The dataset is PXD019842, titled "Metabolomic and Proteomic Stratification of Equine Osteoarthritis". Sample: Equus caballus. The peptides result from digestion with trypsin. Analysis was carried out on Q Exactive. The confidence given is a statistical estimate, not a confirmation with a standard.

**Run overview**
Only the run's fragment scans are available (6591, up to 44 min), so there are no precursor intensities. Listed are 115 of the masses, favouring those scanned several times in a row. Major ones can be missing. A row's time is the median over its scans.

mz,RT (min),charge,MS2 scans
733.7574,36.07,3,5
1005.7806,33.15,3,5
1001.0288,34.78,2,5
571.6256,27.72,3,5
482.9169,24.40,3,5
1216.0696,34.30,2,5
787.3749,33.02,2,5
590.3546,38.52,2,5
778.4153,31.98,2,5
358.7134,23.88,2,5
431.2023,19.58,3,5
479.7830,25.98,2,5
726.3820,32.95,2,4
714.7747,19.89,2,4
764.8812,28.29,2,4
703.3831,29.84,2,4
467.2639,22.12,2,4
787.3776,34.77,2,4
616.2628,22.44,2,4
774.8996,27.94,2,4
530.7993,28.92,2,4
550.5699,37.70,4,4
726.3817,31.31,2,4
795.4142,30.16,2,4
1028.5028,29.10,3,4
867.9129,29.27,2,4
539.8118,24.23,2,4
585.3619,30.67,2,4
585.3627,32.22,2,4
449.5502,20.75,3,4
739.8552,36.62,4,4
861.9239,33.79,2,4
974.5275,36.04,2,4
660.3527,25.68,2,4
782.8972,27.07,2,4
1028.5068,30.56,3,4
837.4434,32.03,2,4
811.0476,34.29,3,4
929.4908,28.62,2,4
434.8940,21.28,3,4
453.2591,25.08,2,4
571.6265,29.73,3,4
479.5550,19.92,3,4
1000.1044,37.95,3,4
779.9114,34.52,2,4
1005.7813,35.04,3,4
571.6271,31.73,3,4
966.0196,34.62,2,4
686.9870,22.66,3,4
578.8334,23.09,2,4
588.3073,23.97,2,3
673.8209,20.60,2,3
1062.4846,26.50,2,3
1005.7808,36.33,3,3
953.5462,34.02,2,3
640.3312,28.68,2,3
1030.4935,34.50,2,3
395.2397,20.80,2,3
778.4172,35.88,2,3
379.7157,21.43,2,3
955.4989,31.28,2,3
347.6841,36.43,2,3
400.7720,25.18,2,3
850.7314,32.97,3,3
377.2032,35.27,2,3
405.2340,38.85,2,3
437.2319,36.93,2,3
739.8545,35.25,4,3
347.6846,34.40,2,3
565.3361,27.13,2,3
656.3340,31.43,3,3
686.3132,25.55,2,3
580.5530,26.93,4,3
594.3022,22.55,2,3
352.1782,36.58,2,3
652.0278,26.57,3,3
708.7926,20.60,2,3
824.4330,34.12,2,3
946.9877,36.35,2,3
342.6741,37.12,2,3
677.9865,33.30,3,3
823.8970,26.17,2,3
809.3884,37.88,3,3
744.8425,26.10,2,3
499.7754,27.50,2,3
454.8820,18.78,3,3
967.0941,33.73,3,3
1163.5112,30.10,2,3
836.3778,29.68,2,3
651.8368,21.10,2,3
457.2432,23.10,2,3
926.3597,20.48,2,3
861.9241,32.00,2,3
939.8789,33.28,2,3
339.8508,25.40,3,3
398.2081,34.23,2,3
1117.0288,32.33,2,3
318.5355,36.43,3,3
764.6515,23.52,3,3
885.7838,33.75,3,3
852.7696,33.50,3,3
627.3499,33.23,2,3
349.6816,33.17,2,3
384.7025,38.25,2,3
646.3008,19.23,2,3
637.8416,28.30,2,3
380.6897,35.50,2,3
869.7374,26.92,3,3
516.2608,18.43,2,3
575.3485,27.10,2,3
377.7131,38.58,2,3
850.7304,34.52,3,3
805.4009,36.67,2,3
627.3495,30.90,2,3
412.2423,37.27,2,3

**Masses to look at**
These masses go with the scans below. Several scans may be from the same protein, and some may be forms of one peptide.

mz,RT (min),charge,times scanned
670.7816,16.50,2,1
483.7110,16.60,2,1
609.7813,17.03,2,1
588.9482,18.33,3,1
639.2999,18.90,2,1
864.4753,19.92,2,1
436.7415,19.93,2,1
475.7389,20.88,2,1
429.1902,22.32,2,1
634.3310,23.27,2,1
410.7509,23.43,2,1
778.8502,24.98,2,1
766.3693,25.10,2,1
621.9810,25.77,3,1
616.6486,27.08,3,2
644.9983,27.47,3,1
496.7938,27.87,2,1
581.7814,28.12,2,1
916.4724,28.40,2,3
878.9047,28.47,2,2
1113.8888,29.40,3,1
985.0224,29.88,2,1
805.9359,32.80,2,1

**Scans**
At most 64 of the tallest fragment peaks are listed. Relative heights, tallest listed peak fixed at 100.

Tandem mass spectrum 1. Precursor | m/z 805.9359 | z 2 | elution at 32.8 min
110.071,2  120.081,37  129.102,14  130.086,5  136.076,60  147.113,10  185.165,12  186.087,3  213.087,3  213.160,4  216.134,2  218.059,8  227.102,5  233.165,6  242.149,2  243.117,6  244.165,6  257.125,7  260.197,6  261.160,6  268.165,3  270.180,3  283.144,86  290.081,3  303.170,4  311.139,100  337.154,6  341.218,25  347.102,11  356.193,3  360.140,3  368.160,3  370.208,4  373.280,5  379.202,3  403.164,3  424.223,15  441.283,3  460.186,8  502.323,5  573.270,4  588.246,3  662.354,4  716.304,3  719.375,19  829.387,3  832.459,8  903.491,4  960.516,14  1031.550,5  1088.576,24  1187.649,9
Sequence: YFLVGAGAIGC[+57.0215]ELLK [high]
Source protein: Ubiquitin-like modifier-activating enzyme 1 (UBA1, A0A9L0SGW6)
Fragment annotation: 120.08 [imm(F)], 129.10 [y1-H2O], 130.09 [y1-NH3], 136.08 [imm(Y)], 147.11 [y1], 185.17 [internal LV-CO], 186.09 [internal GAG], 213.16 [internal LV], 218.06 [internal GC[+57.0215]], 233.17 [internal FL-CO], 242.15 [internal GAI], 257.13 [internal GAGA], 260.20 [y2], 261.16 [internal FL], 270.18 [internal LVG], 283.14 [a2], 290.08 [internal C[+57.0215]E], 311.14 [b2], 341.22 [internal LVGA], 347.10 [internal GC[+57.0215]E], 373.28 [y3], 403.16 [internal C[+57.0215]EL], 424.22 [b3], 460.19 [internal IGC[+57.0215]E], 502.32 [y4], 662.35 [y5], 719.38 [y6], 832.46 [y7], 903.49 [y8], 960.52 [y9], 1031.55 [y10], 1088.58 [y11], 1187.65 [y12]

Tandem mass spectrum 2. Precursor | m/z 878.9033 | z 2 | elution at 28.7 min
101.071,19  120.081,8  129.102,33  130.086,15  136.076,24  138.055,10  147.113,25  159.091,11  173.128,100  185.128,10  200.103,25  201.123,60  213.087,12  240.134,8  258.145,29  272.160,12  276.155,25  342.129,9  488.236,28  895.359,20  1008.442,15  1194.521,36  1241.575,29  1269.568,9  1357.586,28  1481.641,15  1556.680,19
Sequence: not identified

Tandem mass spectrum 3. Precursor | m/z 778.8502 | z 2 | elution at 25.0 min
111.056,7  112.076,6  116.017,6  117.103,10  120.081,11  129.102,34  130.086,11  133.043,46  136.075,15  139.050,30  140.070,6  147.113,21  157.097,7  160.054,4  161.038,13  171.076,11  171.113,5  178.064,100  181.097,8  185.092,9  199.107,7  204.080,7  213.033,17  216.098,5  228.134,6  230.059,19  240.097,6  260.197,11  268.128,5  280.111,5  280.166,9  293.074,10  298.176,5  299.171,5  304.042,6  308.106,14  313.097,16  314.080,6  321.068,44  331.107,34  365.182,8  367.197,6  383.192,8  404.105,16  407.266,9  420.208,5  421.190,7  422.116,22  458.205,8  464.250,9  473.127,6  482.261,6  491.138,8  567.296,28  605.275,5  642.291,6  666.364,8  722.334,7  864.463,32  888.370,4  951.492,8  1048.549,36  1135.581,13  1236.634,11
Sequence: C[+57.0215]C[+57.0215]TSPSPTVC[+57.0215]FLK [high]
Source protein: Vitamin D-binding protein (GC, F6T0P6)
Fragment annotation: 120.08 [imm(F)], 129.10 [y1-H2O], 130.09 [y1-NH3], 133.04 [a1], 147.11 [y1], 260.20 [y2], 280.17 [internal PTV-H2O], 293.07 [a2], 298.18 [internal PTV], 321.07 [b2], 383.19 [internal PSPT], 404.11 [b3-H2O], 407.27 [y3], 421.19 [internal C[+57.0215]FL], 422.12 [b3], 458.21 [internal PTVC[+57.0215]], 482.26 [internal PSPTV], 491.14 [b4-H2O], 567.30 [y4], 605.28 [internal PTVC[+57.0215]F], 642.29 [internal PSPTVC[+57.0215]], 666.36 [y5], 864.46 [y7], 951.49 [y8], 1048.55 [y9], 1135.58 [y10], 1236.63 [y11]

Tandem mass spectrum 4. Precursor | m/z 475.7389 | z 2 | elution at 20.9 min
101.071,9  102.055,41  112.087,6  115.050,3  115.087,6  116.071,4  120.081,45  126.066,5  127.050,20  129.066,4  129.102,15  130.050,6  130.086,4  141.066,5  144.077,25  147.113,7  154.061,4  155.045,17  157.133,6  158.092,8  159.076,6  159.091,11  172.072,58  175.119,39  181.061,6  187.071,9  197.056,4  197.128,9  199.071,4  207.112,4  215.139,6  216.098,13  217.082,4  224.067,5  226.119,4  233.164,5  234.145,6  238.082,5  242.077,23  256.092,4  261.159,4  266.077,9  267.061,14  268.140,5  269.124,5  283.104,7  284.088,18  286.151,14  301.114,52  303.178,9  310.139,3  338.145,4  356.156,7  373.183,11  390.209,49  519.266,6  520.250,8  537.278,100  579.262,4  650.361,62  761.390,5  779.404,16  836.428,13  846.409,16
Sequence: NGEIFSQR [high]
Source protein: Complement component 4 binding protein alpha (C4BPA, A0A3Q2HVB6)
Fragment annotation: 101.07 [imm(Q)], 102.06 [imm(E)], 112.09 [imm(R-NH3)], 120.08 [imm(F)], 144.08 [a2], 154.06 [b2-H2O], 155.05 [b2-NH3], 158.09 [y1-NH3], 159.08 [internal GE-CO], 172.07 [b2], 175.12 [y1], 187.07 [internal GE], 216.10 [internal SQ], 233.16 [internal IF-CO], 261.16 [internal IF], 283.10 [b3-H2O], 284.09 [b3-NH3], 286.15 [y2-NH3], 301.11 [b3], 303.18 [y2], 373.18 [y3-NH3], 390.21 [y3], 519.27 [y4-H2O], 520.25 [y4-NH3], 537.28 [y4], 650.36 [y5], 761.39 [y6-H2O], 779.40 [y6], 836.43 [y7]

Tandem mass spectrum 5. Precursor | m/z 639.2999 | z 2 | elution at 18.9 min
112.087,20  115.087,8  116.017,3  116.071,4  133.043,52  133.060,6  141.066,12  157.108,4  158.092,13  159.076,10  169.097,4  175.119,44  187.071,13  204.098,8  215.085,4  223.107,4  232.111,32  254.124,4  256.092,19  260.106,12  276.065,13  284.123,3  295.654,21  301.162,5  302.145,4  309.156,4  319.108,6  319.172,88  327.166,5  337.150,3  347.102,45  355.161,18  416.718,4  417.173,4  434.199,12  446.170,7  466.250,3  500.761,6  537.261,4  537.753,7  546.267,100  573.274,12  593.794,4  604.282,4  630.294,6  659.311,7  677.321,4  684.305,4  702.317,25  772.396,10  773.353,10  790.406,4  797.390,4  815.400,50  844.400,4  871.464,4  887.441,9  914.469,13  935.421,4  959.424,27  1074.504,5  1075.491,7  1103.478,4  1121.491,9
Sequence: ADC[+57.0215]VLERDGSR [high]
Source protein: Cartilage oligomeric matrix protein (COMP, F6U3D3)
Fragment annotation: 112.09 [imm(R-NH3)], 133.04 [imm(C(cam))], 157.11 [y1-H2O], 158.09 [y1-NH3], 159.08 [a2], 175.12 [y1], 187.07 [b2], 232.11 [internal C[+57.0215]V-CO], 260.11 [internal C[+57.0215]V], 276.07 [internal DC[+57.0215]], 295.65 [y5^2+], 301.16 [y3-H2O], 302.15 [y3-NH3], 319.11 [a3], 319.17 [y3], 347.10 [b3], 416.72 [y7^2+], 417.17 [y4-NH3], 434.20 [y4], 446.17 [b4], 466.25 [y8^2+], 537.26 [y9-H2O^2+], 537.75 [y9-NH3^2+], 546.27 [y9^2+], 573.27 [y5-NH3], 630.29 [precursor-H2O^2+], 702.32 [y6-NH3], 815.40 [y7-NH3], 844.40 [b7], 914.47 [y8-NH3], 959.42 [b8], 1074.50 [y9-NH3], 1103.48 [b10]

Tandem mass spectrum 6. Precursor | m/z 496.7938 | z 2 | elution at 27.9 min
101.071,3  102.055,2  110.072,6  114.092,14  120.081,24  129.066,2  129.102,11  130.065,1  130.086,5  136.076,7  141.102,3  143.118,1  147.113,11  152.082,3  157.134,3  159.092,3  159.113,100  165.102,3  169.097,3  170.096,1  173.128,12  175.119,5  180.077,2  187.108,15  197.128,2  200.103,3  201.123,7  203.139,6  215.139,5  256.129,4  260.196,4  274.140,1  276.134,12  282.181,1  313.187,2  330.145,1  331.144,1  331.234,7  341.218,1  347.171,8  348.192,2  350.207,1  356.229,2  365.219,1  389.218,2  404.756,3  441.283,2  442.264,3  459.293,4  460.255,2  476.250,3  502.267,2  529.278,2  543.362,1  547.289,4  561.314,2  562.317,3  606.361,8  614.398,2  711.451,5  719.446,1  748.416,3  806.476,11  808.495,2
Sequence: SVSLFQALK [high]
Source protein: Plectin (PLEC, A0A9L0RSR0)
Fragment annotation: 101.07 [imm(Q)], 120.08 [imm(F)], 129.10 [y1-H2O], 130.09 [y1-NH3], 147.11 [y1], 159.11 [a2], 169.10 [b2-H2O], 173.13 [internal SL-CO], 187.11 [b2], 200.10 [internal QA], 201.12 [internal SL], 256.13 [b3-H2O], 260.20 [y2], 274.14 [b3], 276.13 [internal FQ], 313.19 [internal QAL], 331.23 [y3], 347.17 [internal FQA], 348.19 [internal SLF], 389.22 [internal LFQ], 441.28 [y4-H2O], 442.26 [y4-NH3], 459.29 [y4], 460.26 [internal LFQA], 476.25 [internal SLFQ], 606.36 [y5], 719.45 [y6], 806.48 [y7]

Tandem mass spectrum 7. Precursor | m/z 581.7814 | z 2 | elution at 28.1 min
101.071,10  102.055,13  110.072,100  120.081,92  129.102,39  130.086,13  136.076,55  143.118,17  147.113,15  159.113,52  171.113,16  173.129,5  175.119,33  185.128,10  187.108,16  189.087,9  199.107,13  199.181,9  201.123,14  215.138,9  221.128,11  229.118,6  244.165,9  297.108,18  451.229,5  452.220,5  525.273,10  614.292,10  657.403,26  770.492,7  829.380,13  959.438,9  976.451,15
Sequence: SVFSQYFER [high]
Source protein: Antiviral innate immune response receptor RIG-I (RIGI, A0A9L0TQS8)
Fragment annotation: 101.07 [imm(Q)], 102.06 [imm(E)], 120.08 [imm(F)], 136.08 [imm(Y)], 159.11 [a2], 175.12 [y1], 187.11 [b2], 451.23 [y3], 614.29 [y4], 829.38 [y6], 976.45 [y7]

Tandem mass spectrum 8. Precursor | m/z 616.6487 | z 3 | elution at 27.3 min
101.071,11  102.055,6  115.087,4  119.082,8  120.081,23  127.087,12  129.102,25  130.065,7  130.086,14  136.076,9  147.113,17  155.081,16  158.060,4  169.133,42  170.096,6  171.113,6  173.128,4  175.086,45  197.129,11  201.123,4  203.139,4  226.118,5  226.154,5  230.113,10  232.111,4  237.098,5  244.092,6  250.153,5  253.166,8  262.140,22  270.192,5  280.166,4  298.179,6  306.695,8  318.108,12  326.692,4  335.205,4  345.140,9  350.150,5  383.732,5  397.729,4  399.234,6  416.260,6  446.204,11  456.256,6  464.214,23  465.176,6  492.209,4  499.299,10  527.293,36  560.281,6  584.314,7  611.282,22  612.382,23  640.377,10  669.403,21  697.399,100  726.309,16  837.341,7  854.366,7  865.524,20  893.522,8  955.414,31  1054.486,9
Sequence: LREQLGPVTQDFW[+15.9949]DK [fairly high]
Source protein: Apolipoprotein A-I (APOA1, A0A9L0RR06)
Fragment annotation: 101.07 [imm(Q)], 102.06 [imm(E)], 120.08 [imm(F)], 127.09 [b2-NH3^2+], 129.10 [y1-H2O], 130.09 [y1-NH3], 147.11 [y1], 155.08 [internal GP], 169.13 [internal PV-CO], 171.11 [internal LG], 173.13 [internal VT-CO], 197.13 [internal PV], 201.12 [internal VT], 230.11 [internal TQ], 244.09 [internal QD], 253.17 [b2-NH3], 262.14 [y2], 270.19 [b2], 280.17 [internal PVT-H2O], 298.18 [internal PVT], 318.11 [internal W[+15.9949]D], 345.14 [internal TQD], 350.15 [internal FW[+15.9949]], 397.73 [b7^2+], 399.23 [b3], 446.20 [y3-H2O], 464.21 [y3], 465.18 [internal DFW[+15.9949]], 492.21 [internal TQDF], 499.30 [a4], 527.29 [b4], 611.28 [y4], 612.38 [a5], 640.38 [b5], 669.40 [a6], 697.40 [b6], 726.31 [y5], 837.34 [y6-NH3], 854.37 [y6], 865.52 [a8], 893.52 [b8], 955.41 [y7], 1054.49 [y8]

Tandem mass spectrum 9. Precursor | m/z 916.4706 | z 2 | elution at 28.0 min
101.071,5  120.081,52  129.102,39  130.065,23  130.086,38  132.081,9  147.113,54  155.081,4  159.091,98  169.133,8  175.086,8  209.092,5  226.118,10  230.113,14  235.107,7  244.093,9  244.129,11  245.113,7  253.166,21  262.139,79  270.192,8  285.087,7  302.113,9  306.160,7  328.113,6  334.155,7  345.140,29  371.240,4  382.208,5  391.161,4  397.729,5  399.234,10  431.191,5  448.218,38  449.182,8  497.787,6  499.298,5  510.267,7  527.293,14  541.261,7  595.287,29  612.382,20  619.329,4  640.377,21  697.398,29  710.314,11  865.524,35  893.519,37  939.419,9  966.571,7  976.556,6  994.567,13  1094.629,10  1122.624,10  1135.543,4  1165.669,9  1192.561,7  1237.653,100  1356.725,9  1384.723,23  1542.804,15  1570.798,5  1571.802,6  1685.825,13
Against scan 8, the neutral mass is about 16.00 Da lighter. The peaks in common include that scan's b3, b4, b5, b6, b7^2+, b8, y1 and y2. Moved by the same mass: that scan's y3 to 448.22, y4 to 595.29, y5 to 710.31, y7 to 939.42.
Sequence: LREQLGPVTQDFWDK [high]
Source protein: Apolipoprotein A-I (APOA1, A0A9L0RR06)
Fragment annotation: 101.07 [imm(Q)], 120.08 [imm(F)], 129.10 [y1-H2O], 130.09 [y1-NH3], 147.11 [y1], 155.08 [internal GP], 159.09 [imm(W)], 230.11 [internal TQ], 244.09 [internal QD], 244.13 [y2-H2O], 245.11 [y2-NH3], 253.17 [b2-NH3], 262.14 [y2], 270.19 [b2], 302.11 [internal WD], 306.16 [internal FW-CO], 334.16 [internal FW], 345.14 [internal TQD], 371.24 [a3], 382.21 [b3-NH3], 391.16 [internal QDF], 397.73 [b7^2+], 399.23 [b3], 431.19 [y3-NH3], 448.22 [y3], 449.18 [internal DFW], 497.79 [b9^2+], 499.30 [a4], 510.27 [b4-NH3], 527.29 [b4], 541.26 [internal PVTQD], 595.29 [y4], 612.38 [a5], 619.33 [b11^2+], 640.38 [b5], 697.40 [b6], 710.31 [y5], 865.52 [a8], 893.52 [b8], 939.42 [y7], 966.57 [a9], 976.56 [b9-H2O], 994.57 [b9], 1094.63 [a10], 1122.62 [b10], 1135.54 [y9], 1192.56 [y10], 1237.65 [b11], 1356.73 [a12], 1384.72 [b12], 1542.80 [a13], 1570.80 [b13], 1571.80 [b13 isotope], 1685.83 [b14]

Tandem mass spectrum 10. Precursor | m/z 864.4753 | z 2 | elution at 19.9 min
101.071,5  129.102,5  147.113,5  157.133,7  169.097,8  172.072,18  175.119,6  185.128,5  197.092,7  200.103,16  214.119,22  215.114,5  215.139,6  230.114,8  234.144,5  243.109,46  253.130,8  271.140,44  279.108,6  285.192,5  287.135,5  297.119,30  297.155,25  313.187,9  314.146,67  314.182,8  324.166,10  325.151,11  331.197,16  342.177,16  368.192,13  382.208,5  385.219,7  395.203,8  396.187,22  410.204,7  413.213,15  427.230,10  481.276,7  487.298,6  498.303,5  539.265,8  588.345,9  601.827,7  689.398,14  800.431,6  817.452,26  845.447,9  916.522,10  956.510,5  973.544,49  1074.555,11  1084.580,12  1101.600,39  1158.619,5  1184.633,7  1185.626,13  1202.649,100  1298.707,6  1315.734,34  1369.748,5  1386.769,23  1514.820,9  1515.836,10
Sequence: VNGAAITQGVQTTRPSK [high]
Source protein: a variant or close relative of Immmunoglobulin lambda light chain variable region (IGL, A0A0A1E6F3)
Fragment annotation: 101.07 [imm(Q)], 129.10 [y1-H2O], 147.11 [y1], 157.13 [internal AI-CO], 172.07 [internal NG], 185.13 [internal AI], 197.09 [b2-NH3], 200.10 [internal GAA], 214.12 [b2], 215.14 [internal IT], 230.11 [internal TQ], 234.14 [y2], 243.11 [internal NGA], 253.13 [b3-H2O], 271.14 [b3], 287.14 [internal TQG], 313.19 [y3-H2O], 314.15 [internal NGAA], 314.18 [a4], 324.17 [b4-H2O], 325.15 [b4-NH3], 331.20 [y3], 342.18 [b4], 385.22 [a5], 395.20 [b5-H2O], 396.19 [b5-NH3], 413.21 [b5], 487.30 [y4], 588.35 [y5], 601.83 [y11^2+], 689.40 [y6], 800.43 [y7-NH3], 817.45 [y7], 916.52 [y8], 956.51 [y9-NH3], 973.54 [y9], 1084.58 [y10-NH3], 1101.60 [y10], 1184.63 [y11-H2O], 1185.63 [y11-NH3], 1202.65 [y11], 1298.71 [y12-NH3], 1315.73 [y12], 1369.75 [y13-NH3], 1386.77 [y13], 1514.82 [y15], 1515.84 [y15 isotope]

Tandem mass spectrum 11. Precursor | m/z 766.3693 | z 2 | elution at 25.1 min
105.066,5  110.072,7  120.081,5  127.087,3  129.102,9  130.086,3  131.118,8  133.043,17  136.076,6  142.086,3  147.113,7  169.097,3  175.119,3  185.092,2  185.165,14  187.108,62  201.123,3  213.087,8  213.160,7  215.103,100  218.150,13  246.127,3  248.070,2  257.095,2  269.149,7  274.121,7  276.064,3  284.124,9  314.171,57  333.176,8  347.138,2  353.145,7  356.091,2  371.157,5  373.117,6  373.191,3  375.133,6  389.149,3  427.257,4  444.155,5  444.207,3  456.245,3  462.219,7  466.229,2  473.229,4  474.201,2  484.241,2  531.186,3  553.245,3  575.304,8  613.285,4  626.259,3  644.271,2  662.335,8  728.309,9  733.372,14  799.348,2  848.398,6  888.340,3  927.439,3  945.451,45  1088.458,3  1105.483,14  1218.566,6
Sequence: DVVIC[+57.0215]PDASLEDAK [high]
Source protein: protein deglycase (PARK7, F6WPB4)
Fragment annotation: 129.10 [y1-H2O], 130.09 [y1-NH3], 133.04 [imm(C(cam))], 147.11 [y1], 185.09 [internal PD-CO], 185.17 [internal VI-CO], 187.11 [a2], 201.12 [y2-NH3], 213.09 [internal PD], 213.16 [internal VI], 215.10 [b2], 218.15 [y2], 246.13 [internal IC[+57.0215]-CO], 274.12 [internal IC[+57.0215]], 284.12 [internal PDA], 314.17 [b3], 333.18 [y3], 371.16 [internal PDAS], 373.12 [internal C[+57.0215]PD], 373.19 [internal VIC[+57.0215]], 427.26 [b4], 444.16 [internal C[+57.0215]PDA], 444.21 [y4-H2O], 462.22 [y4], 473.23 [y9^2+], 484.24 [internal PDASL], 553.25 [y10^2+], 575.30 [y5], 613.29 [internal PDASLE], 662.34 [y6], 733.37 [y7], 848.40 [y8], 927.44 [y9-H2O], 945.45 [y9], 1088.46 [y10-NH3], 1105.48 [y10], 1218.57 [y11]

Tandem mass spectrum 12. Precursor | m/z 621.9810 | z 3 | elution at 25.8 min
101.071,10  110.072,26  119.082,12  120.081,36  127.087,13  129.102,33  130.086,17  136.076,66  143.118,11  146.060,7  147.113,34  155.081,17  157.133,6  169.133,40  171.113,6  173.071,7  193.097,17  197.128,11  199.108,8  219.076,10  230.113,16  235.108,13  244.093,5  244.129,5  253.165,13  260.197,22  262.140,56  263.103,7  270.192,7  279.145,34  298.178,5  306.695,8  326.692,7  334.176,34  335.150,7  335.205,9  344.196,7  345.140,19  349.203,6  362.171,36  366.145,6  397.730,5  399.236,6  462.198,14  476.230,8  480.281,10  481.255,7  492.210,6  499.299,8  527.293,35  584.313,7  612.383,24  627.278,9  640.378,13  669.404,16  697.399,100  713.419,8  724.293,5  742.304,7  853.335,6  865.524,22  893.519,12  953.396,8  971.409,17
Relative to scan 9, this peptide measures about 31.99 Da heavier. Recurring here: that scan's b3, b4, b5, b6, b7^2+, b8, y1 and y2. Shifted by that mass: that scan's y4 to 627.28, y5 to 742.30, y7 to 971.41.
Sequence: LREQLGPVTQDFW[+31.9898]DK [fairly high]
Source protein: Apolipoprotein A-I (APOA1, A0A9L0RR06)
Fragment annotation: 101.07 [imm(Q)], 120.08 [imm(F)], 127.09 [b2-NH3^2+], 129.10 [y1-H2O], 130.09 [y1-NH3], 147.11 [y1], 244.13 [y2-H2O], 253.17 [b2-NH3], 262.14 [y2], 270.19 [b2], 298.18 [internal PVT], 345.14 [internal TQD], 349.20 [b6^2+], 397.73 [b7^2+], 399.24 [b3], 462.20 [y3-H2O], 492.21 [internal TQDF], 499.30 [a4], 527.29 [b4], 612.38 [a5], 627.28 [y4], 640.38 [b5], 669.40 [a6], 697.40 [b6], 724.29 [y5-H2O], 742.30 [y5], 853.34 [y6-NH3], 865.52 [a8], 893.52 [b8], 953.40 [y7-H2O], 971.41 [y7]

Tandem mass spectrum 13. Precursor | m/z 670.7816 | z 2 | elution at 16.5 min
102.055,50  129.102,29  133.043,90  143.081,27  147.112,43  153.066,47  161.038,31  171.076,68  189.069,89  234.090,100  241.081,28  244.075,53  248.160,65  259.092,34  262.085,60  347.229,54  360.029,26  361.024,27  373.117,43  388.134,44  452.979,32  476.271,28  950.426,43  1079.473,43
Sequence: C[+57.0215]TESEEEEVTK [high]
Source protein: Ubiquitin carboxyl-terminal hydrolase (USP14, A0A5F5PED6)
Fragment annotation: 102.06 [imm(E)], 129.10 [y1-H2O], 133.04 [a1], 147.11 [y1], 234.09 [a2], 241.08 [internal EE-H2O], 244.08 [b2-H2O], 248.16 [y2], 259.09 [internal EE], 262.09 [b2], 347.23 [y3], 373.12 [b3-H2O], 388.13 [internal EEE], 476.27 [y4], 950.43 [y8], 1079.47 [y9]

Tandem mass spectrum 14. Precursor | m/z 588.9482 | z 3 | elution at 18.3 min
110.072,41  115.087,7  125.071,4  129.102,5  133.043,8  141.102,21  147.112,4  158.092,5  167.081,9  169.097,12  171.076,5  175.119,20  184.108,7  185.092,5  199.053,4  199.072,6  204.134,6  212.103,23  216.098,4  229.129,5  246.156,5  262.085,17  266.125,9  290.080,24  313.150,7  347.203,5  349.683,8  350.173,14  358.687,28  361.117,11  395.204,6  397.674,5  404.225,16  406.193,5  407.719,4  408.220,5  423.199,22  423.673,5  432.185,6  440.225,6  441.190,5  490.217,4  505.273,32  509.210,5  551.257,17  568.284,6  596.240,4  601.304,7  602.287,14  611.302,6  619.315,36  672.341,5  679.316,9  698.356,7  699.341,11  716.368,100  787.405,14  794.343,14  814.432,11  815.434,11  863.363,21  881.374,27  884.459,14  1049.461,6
Sequence: DGLHQQDSPAPNTGTAR [high]
Source protein: Complement C5 (C5, A0A9L0RMF3)
Fragment annotation: 110.07 [imm(H)], 141.10 [internal PA-CO], 158.09 [y1-NH3], 167.08 [internal SP-H2O], 169.10 [internal PA], 175.12 [y1], 185.09 [internal SP], 212.10 [b4^2+], 216.10 [internal NT], 229.13 [y2-NH3], 246.16 [y2], 266.13 [internal HQ], 313.15 [internal PNT], 347.20 [y3], 349.68 [y7-H2O^2+], 350.17 [y7-NH3^2+], 358.69 [y7^2+], 395.20 [a4], 397.67 [b7^2+], 404.23 [y4], 423.20 [b4], 432.19 [b8-H2O^2+], 441.19 [b8^2+], 505.27 [y5], 509.21 [internal HQQD], 551.26 [b5], 601.30 [y6-H2O], 602.29 [y6-NH3], 619.32 [y6], 679.32 [b6], 698.36 [y7-H2O], 699.34 [y7-NH3], 716.37 [y7], 787.41 [y8], 794.34 [b7], 863.36 [b8-H2O], 881.37 [b8], 884.46 [y9], 1049.46 [b10]

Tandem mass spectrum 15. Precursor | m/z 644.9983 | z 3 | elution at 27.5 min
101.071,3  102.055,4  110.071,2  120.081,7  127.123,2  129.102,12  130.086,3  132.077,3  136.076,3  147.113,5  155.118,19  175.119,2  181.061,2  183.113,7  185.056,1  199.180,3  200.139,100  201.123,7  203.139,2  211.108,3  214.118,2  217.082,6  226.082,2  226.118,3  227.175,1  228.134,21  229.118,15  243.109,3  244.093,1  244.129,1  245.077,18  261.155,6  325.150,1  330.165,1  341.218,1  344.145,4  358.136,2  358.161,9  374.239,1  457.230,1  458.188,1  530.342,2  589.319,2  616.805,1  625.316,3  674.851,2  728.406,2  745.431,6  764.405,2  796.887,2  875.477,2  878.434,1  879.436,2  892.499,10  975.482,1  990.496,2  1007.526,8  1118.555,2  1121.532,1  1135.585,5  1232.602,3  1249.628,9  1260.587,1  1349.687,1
Sequence: [+57.0215]-GLIDEVNQDFTNRINK [medium]
Source protein: Fibrinogen alpha chain (FGA, A0A3Q2HTG2), if the peptide is right
Fragment annotation: 101.07 [imm(Q)], 102.06 [imm(E)], 120.08 [imm(F)], 129.10 [y1-H2O], 130.09 [y1-NH3], 147.11 [y1], 199.18 [internal LI-CO], 200.14 [a2], 201.12 [internal ID-CO], 214.12 [internal VN], 217.08 [internal DE-CO], 227.18 [internal LI], 228.13 [b2], 229.12 [internal ID], 243.11 [internal NQ], 244.09 [internal QD], 244.13 [y2-NH3], 245.08 [internal DE], 261.16 [y2], 341.22 [b3], 344.15 [internal DEV], 358.14 [internal NQD], 358.16 [internal IDE], 374.24 [y3], 457.23 [internal IDEV], 458.19 [internal DEVN], 530.34 [y4], 616.81 [y10-NH3^2+], 625.32 [y10^2+], 674.85 [y11^2+], 728.41 [y6-NH3], 745.43 [y6], 796.89 [y13^2+], 875.48 [y7-NH3], 892.50 [y7], 990.50 [y8-NH3], 1007.53 [y8], 1118.56 [y9-NH3], 1135.59 [y9], 1232.60 [y10-NH3], 1249.63 [y10]

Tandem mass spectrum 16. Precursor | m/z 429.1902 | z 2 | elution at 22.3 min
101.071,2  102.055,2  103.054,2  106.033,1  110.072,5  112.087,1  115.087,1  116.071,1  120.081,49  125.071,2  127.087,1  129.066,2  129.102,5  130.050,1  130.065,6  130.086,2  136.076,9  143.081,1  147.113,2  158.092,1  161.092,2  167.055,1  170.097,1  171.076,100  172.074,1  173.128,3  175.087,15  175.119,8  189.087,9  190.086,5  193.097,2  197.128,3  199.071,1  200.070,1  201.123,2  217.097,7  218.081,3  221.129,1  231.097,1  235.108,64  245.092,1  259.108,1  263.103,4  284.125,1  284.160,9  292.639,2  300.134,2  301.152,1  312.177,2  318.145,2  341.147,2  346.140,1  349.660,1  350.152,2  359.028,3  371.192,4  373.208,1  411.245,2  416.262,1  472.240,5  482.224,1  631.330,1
Sequence: no reliable match

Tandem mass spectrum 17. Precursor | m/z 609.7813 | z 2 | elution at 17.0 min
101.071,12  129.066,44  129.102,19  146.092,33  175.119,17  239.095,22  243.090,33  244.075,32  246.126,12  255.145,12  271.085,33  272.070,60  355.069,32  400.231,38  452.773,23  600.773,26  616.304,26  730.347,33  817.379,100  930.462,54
Sequence: QC[+57.0215]ISNSEAGPR [high]
Source protein: NADPH oxidase 2 (CYBB, A0A3Q2ICY6)
Fragment annotation: 101.07 [a1], 129.07 [internal AG], 175.12 [y1], 255.15 [y2-NH3], 271.09 [b2-H2O], 272.07 [b2-NH3], 400.23 [y4], 600.77 [precursor-H2O^2+], 616.30 [y6], 730.35 [y7], 817.38 [y8], 930.46 [y9]

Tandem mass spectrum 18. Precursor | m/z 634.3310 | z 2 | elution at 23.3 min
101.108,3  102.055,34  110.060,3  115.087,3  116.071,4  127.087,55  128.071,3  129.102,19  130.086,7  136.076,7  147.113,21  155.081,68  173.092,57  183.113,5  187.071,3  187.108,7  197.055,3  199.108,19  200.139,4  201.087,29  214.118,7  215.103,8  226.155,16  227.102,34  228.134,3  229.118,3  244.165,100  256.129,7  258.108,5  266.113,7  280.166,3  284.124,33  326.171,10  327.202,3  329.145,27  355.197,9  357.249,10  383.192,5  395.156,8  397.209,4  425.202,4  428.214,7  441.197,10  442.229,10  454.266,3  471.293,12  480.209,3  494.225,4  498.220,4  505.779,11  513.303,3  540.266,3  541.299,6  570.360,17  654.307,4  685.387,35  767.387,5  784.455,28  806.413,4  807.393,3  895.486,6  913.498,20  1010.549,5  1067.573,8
Sequence: AEGPEVDVNLPK [high]
Source protein: AHNAK nucleoprotein (AHNAK, A0A3Q2HJF2)
Fragment annotation: 101.11 [imm(K)], 102.06 [imm(E)], 127.09 [internal GP-CO], 129.10 [y1-H2O], 130.09 [y1-NH3], 147.11 [y1], 155.08 [internal GP], 173.09 [a2], 187.07 [internal EG], 187.11 [internal VD-CO], 199.11 [internal PE-CO], 200.14 [internal NL-CO], 201.09 [b2], 214.12 [internal VN], 215.10 [internal VD], 226.16 [y2-H2O], 227.10 [internal PE], 228.13 [internal NL], 229.12 [internal EV], 244.17 [y2], 258.11 [b3], 266.11 [internal EGP-H2O], 284.12 [internal EGP], 326.17 [internal PEV], 327.20 [internal VNL], 329.15 [internal DVN], 357.25 [y3], 383.19 [internal GPEV], 428.21 [internal VDVN], 441.20 [internal PEVD], 442.23 [internal DVNL], 454.27 [y4-NH3], 471.29 [y4], 505.78 [y9^2+], 540.27 [internal PEVDV], 570.36 [y5], 654.31 [internal PEVDVN], 685.39 [y6], 784.46 [y7], 895.49 [y8-H2O], 913.50 [y8], 1010.55 [y9], 1067.57 [y10]

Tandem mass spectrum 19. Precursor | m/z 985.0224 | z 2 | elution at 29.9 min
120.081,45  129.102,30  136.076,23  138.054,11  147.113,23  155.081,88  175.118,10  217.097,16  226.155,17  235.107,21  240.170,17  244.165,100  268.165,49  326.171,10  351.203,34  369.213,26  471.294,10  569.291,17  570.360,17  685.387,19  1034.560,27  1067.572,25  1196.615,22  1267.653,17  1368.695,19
Compared with scan 18, this peptide measures about 701.38 Da heavier. The peaks in common include that scan's y1, y2, y4, y5, y6 and y10.
Sequence: FSVPGLTAEGPEVDVNLPK [high]
Source protein: AHNAK nucleoprotein (AHNAK, A0A3Q2HJF2)
Fragment annotation: 120.08 [imm(F)], 129.10 [y1-H2O], 147.11 [y1], 155.08 [internal PG], 217.10 [b2-H2O], 226.16 [y2-H2O], 235.11 [b2], 244.17 [y2], 268.17 [internal PGL], 326.17 [internal PEV], 369.21 [internal PGLT], 471.29 [y4], 569.29 [internal PGLTAE], 570.36 [y5], 685.39 [y6], 1067.57 [y10], 1196.62 [y11], 1267.65 [y12], 1368.70 [y13]

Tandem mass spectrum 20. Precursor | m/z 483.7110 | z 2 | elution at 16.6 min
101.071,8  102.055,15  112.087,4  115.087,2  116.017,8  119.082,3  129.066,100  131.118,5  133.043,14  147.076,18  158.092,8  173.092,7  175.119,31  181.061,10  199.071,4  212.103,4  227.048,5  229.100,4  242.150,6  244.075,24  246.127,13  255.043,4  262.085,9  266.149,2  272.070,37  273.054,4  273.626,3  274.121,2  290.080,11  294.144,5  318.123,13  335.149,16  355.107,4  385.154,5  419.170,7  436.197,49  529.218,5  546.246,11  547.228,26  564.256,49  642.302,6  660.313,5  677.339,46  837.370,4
Sequence: EC[+57.0215]LQTC[+57.0215]R [high]
Source protein: Protein AMBP (AMBP, A0A5F5PEG5)
Fragment annotation: 101.07 [imm(Q)], 102.06 [a1], 112.09 [imm(R-NH3)], 133.04 [imm(C(cam))], 158.09 [y1-NH3], 175.12 [y1], 242.15 [internal LQ], 262.09 [a2], 272.07 [b2-H2O], 273.63 [y4-H2O^2+], 274.12 [y4-NH3^2+], 290.08 [b2], 318.12 [y2-NH3], 335.15 [y2], 385.15 [b3-H2O], 419.17 [y3-NH3], 436.20 [y3], 546.25 [y4-H2O], 547.23 [y4-NH3], 564.26 [y4], 660.31 [y5-NH3], 677.34 [y5], 837.37 [y6]

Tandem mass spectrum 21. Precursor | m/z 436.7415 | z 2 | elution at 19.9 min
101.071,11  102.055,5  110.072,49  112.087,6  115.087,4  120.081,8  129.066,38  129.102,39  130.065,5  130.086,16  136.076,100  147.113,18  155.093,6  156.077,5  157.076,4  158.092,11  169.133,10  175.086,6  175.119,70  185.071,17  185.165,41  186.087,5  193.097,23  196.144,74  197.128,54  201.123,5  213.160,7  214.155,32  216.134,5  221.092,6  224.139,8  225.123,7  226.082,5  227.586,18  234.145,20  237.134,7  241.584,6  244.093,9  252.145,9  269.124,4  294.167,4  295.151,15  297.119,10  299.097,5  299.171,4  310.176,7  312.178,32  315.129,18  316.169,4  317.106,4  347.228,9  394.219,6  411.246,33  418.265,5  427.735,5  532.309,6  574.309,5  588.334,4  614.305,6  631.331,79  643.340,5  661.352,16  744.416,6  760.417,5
Sequence: QIGYVHR [high]
Source protein: Histidine-rich glycoprotein (hrg, A0A915VF08)
Fragment annotation: 101.07 [a1], 110.07 [imm(H)], 112.09 [imm(R-NH3)], 136.08 [imm(Y)], 158.09 [y1-NH3], 175.12 [y1], 193.10 [internal GY-CO], 214.16 [a2], 221.09 [internal GY], 224.14 [b2-H2O], 225.12 [b2-NH3], 237.13 [internal VH], 294.17 [y2-H2O], 295.15 [y2-NH3], 299.17 [b3], 312.18 [y2], 316.17 [y5^2+], 394.22 [y3-NH3], 411.25 [y3], 427.74 [precursor-H2O^2+], 574.31 [y4], 614.31 [y5-NH3], 631.33 [y5], 744.42 [y6]
Probably co-isolated: LVENALSK/2 at m/z 437.26, with 147.11 [y1], 213.16 [b2], 234.15 [y2], 347.23 [y3], 418.27 [y4], 532.31 [y5], 661.35 [y6], 760.42 [y7]

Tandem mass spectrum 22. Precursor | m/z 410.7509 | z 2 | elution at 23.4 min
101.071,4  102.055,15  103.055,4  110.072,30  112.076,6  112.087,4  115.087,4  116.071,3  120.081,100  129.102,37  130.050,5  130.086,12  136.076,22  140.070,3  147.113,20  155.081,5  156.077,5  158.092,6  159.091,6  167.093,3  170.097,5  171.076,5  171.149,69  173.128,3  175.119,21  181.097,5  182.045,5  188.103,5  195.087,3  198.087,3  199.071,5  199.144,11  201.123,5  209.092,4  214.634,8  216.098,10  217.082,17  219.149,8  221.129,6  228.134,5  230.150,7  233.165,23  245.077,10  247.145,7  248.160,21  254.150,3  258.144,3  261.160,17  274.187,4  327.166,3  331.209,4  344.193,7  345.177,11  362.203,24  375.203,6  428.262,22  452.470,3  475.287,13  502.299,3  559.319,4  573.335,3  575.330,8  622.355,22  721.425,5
Sequence: VVFLNTK [high]
Source protein: Carboxypeptidase N subunit 2 (CPN2, A0A9L0SFU2)
Fragment annotation: 120.08 [imm(F)], 129.10 [y1-H2O], 130.09 [y1-NH3], 147.11 [y1], 171.15 [a2], 188.10 [internal NT-CO], 198.09 [internal NT-H2O], 199.14 [b2], 216.10 [internal NT], 219.15 [internal VF-CO], 228.13 [internal LN], 230.15 [y2-H2O], 233.17 [internal FL-CO], 247.15 [internal VF], 248.16 [y2], 261.16 [internal FL], 344.19 [y3-H2O], 345.18 [y3-NH3], 362.20 [y3], 375.20 [internal FLN], 475.29 [y4], 573.34 [b5], 622.36 [y5], 721.43 [y6]

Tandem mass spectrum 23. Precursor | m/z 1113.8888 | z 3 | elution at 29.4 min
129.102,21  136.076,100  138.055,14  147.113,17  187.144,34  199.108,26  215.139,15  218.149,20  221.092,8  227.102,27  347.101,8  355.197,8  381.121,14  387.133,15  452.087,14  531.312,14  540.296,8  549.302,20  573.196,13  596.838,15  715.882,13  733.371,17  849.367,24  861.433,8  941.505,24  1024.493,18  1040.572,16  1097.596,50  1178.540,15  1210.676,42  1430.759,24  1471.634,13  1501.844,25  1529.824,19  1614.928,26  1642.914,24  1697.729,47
Sequence: TLSALRSPDVGLYGVIPEC[+57.0215]GETYQSDLAEAK [high]
Source protein: Ras GTPase-activating-like protein IQGAP1 (IQGAP1, A0A3Q2HXB2)
Fragment annotation: 129.10 [y1-H2O], 136.08 [imm(Y)], 147.11 [y1], 187.14 [a2], 199.11 [internal PE-CO], 215.14 [b2], 218.15 [y2], 221.09 [internal YG], 227.10 [internal PE], 347.10 [internal EC[+57.0215]G], 355.20 [b4-H2O], 387.13 [internal PEC[+57.0215]], 531.31 [y5], 540.30 [b11-H2O^2+], 549.30 [b11^2+], 573.20 [internal PEC[+57.0215]GE], 596.84 [b12-H2O^2+], 715.88 [b14^2+], 733.37 [y7], 849.37 [y15^2+], 861.43 [y8], 941.51 [b9], 1024.49 [y9], 1040.57 [b10], 1097.60 [b11], 1210.68 [b12], 1430.76 [b14], 1471.63 [y13], 1501.84 [a15], 1529.82 [b15], 1614.93 [a16], 1642.91 [b16], 1697.73 [y15]

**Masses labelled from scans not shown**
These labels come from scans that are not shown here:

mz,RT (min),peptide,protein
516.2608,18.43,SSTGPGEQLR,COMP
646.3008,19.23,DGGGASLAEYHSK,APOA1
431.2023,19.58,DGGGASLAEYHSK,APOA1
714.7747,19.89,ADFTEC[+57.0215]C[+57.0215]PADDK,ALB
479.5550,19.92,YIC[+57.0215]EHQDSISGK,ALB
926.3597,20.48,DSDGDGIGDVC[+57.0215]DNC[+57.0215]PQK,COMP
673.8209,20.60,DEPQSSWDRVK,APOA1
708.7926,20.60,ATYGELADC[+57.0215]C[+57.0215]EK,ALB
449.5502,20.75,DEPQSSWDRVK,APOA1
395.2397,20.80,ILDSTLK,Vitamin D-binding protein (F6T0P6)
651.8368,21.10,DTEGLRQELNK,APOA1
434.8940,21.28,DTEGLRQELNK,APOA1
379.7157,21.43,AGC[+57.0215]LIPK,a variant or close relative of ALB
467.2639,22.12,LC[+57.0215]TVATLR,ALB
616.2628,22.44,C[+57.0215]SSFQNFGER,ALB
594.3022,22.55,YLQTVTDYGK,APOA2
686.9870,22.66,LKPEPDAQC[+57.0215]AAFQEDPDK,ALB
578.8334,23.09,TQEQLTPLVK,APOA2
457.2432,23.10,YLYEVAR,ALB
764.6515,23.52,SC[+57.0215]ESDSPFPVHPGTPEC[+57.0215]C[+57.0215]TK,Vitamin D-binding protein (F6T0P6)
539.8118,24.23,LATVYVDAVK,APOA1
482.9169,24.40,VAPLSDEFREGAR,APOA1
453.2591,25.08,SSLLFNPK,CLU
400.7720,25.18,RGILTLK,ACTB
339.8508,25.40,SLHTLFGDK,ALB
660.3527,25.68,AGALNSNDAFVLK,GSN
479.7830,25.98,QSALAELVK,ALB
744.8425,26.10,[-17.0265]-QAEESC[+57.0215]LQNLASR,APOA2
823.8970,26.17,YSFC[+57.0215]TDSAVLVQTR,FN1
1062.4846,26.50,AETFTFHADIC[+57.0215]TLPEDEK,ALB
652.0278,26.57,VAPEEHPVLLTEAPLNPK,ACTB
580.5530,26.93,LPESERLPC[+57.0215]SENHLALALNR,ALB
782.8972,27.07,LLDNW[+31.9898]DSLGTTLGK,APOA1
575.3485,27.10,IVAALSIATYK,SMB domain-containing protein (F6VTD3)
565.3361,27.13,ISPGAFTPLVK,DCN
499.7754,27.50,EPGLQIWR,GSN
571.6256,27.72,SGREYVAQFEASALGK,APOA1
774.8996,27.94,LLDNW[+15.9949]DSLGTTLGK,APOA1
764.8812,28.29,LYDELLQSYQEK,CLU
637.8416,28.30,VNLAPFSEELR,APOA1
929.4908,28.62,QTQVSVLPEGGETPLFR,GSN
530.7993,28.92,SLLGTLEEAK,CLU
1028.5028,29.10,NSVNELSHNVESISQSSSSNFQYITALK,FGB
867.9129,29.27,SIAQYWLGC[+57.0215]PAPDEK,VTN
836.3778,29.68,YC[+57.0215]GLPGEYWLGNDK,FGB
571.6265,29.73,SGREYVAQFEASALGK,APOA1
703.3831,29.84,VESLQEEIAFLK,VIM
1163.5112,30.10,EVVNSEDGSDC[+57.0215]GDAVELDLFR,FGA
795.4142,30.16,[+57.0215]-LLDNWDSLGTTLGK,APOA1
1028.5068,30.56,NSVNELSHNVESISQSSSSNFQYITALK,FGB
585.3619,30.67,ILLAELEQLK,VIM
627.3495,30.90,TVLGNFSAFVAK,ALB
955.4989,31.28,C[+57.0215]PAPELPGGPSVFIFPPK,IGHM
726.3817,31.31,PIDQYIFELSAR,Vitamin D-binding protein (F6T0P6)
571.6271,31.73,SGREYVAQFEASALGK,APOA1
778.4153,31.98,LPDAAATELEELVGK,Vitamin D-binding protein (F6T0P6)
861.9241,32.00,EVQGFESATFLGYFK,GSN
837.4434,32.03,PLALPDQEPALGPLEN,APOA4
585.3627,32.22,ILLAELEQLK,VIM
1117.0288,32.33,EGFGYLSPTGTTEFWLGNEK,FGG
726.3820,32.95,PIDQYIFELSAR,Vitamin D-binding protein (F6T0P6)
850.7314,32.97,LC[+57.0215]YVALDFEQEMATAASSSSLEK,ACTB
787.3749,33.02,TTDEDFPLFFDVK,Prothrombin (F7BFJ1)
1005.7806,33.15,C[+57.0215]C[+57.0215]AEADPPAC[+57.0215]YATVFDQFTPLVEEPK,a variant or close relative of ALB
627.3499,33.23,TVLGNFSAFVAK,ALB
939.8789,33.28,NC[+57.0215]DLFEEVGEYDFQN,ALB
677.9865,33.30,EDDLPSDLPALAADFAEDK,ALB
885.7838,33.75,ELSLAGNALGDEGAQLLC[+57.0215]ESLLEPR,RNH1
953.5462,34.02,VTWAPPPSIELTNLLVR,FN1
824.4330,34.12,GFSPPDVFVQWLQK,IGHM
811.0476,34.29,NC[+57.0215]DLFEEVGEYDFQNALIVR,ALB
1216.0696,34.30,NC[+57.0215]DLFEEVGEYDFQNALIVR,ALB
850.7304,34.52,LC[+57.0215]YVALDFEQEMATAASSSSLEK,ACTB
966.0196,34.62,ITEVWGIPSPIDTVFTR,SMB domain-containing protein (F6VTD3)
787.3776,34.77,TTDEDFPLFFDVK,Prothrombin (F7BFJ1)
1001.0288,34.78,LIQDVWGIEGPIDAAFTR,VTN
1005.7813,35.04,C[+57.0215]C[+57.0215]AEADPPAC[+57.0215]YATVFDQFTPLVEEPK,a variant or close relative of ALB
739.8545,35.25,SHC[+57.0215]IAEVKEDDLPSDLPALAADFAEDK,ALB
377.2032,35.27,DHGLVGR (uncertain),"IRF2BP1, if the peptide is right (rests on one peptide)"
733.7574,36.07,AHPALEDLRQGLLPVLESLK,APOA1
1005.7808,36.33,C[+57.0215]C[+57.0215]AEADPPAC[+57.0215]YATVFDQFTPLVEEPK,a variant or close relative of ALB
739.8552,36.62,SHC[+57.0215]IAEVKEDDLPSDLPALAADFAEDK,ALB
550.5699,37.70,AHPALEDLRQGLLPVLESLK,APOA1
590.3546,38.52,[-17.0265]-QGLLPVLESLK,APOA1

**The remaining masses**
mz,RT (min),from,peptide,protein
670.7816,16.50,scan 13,C[+57.0215]TESEEEEVTK,USP14
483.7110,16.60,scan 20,EC[+57.0215]LQTC[+57.0215]R,AMBP
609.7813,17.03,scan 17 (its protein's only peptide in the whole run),QC[+57.0215]ISNSEAGPR,CYBB (rests on one peptide)
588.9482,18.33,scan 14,DGLHQQDSPAPNTGTAR,Complement C5 (A0A9L0RMF3)
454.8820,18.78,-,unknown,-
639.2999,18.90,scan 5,ADC[+57.0215]VLERDGSR,COMP
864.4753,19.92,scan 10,VNGAAITQGVQTTRPSK,a variant or close relative of IGL
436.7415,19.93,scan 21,QIGYVHR,hrg
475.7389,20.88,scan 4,NGEIFSQR,C4BPA
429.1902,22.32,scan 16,unknown,-
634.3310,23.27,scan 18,AEGPEVDVNLPK,AHNAK
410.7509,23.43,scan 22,VVFLNTK,CPN2
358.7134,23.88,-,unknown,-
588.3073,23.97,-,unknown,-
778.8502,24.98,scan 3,C[+57.0215]C[+57.0215]TSPSPTVC[+57.0215]FLK,Vitamin D-binding protein (F6T0P6)
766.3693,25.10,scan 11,DVVIC[+57.0215]PDASLEDAK,PARK7
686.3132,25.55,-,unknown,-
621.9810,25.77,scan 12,LREQLGPVTQDFW[+31.9898]DK,APOA1
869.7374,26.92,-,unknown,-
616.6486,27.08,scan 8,LREQLGPVTQDFW[+15.9949]DK,APOA1
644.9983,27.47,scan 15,[+57.0215]-GLIDEVNQDFTNRINK (uncertain),"FGA, if the peptide is right"
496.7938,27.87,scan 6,SVSLFQALK,PLEC
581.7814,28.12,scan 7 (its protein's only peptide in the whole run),SVFSQYFER,RIGI (rests on one peptide)
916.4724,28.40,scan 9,LREQLGPVTQDFWDK,APOA1
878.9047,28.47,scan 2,unknown,-
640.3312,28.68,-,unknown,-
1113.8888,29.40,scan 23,TLSALRSPDVGLYGVIPEC[+57.0215]GETYQSDLAEAK,IQGAP1
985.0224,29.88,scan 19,FSVPGLTAEGPEVDVNLPK,AHNAK
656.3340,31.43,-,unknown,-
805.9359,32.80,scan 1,YFLVGAGAIGC[+57.0215]ELLK,UBA1
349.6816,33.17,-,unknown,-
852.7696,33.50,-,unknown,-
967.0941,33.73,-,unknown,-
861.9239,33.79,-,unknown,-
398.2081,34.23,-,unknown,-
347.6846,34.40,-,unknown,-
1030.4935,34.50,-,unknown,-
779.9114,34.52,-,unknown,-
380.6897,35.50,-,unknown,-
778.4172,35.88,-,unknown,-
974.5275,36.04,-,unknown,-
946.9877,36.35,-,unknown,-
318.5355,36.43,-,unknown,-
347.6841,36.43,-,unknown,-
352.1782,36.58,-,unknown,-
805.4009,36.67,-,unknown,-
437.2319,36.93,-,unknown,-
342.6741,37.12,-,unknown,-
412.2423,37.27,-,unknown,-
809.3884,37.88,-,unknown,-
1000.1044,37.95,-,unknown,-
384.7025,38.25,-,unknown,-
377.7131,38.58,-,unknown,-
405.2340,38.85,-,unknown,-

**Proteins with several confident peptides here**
- Scans 18 and 19: 2 peptides of AHNAK nucleoprotein (AHNAK, A0A3Q2HJF2). These scans cover residues 757-775 of its 5885 residues.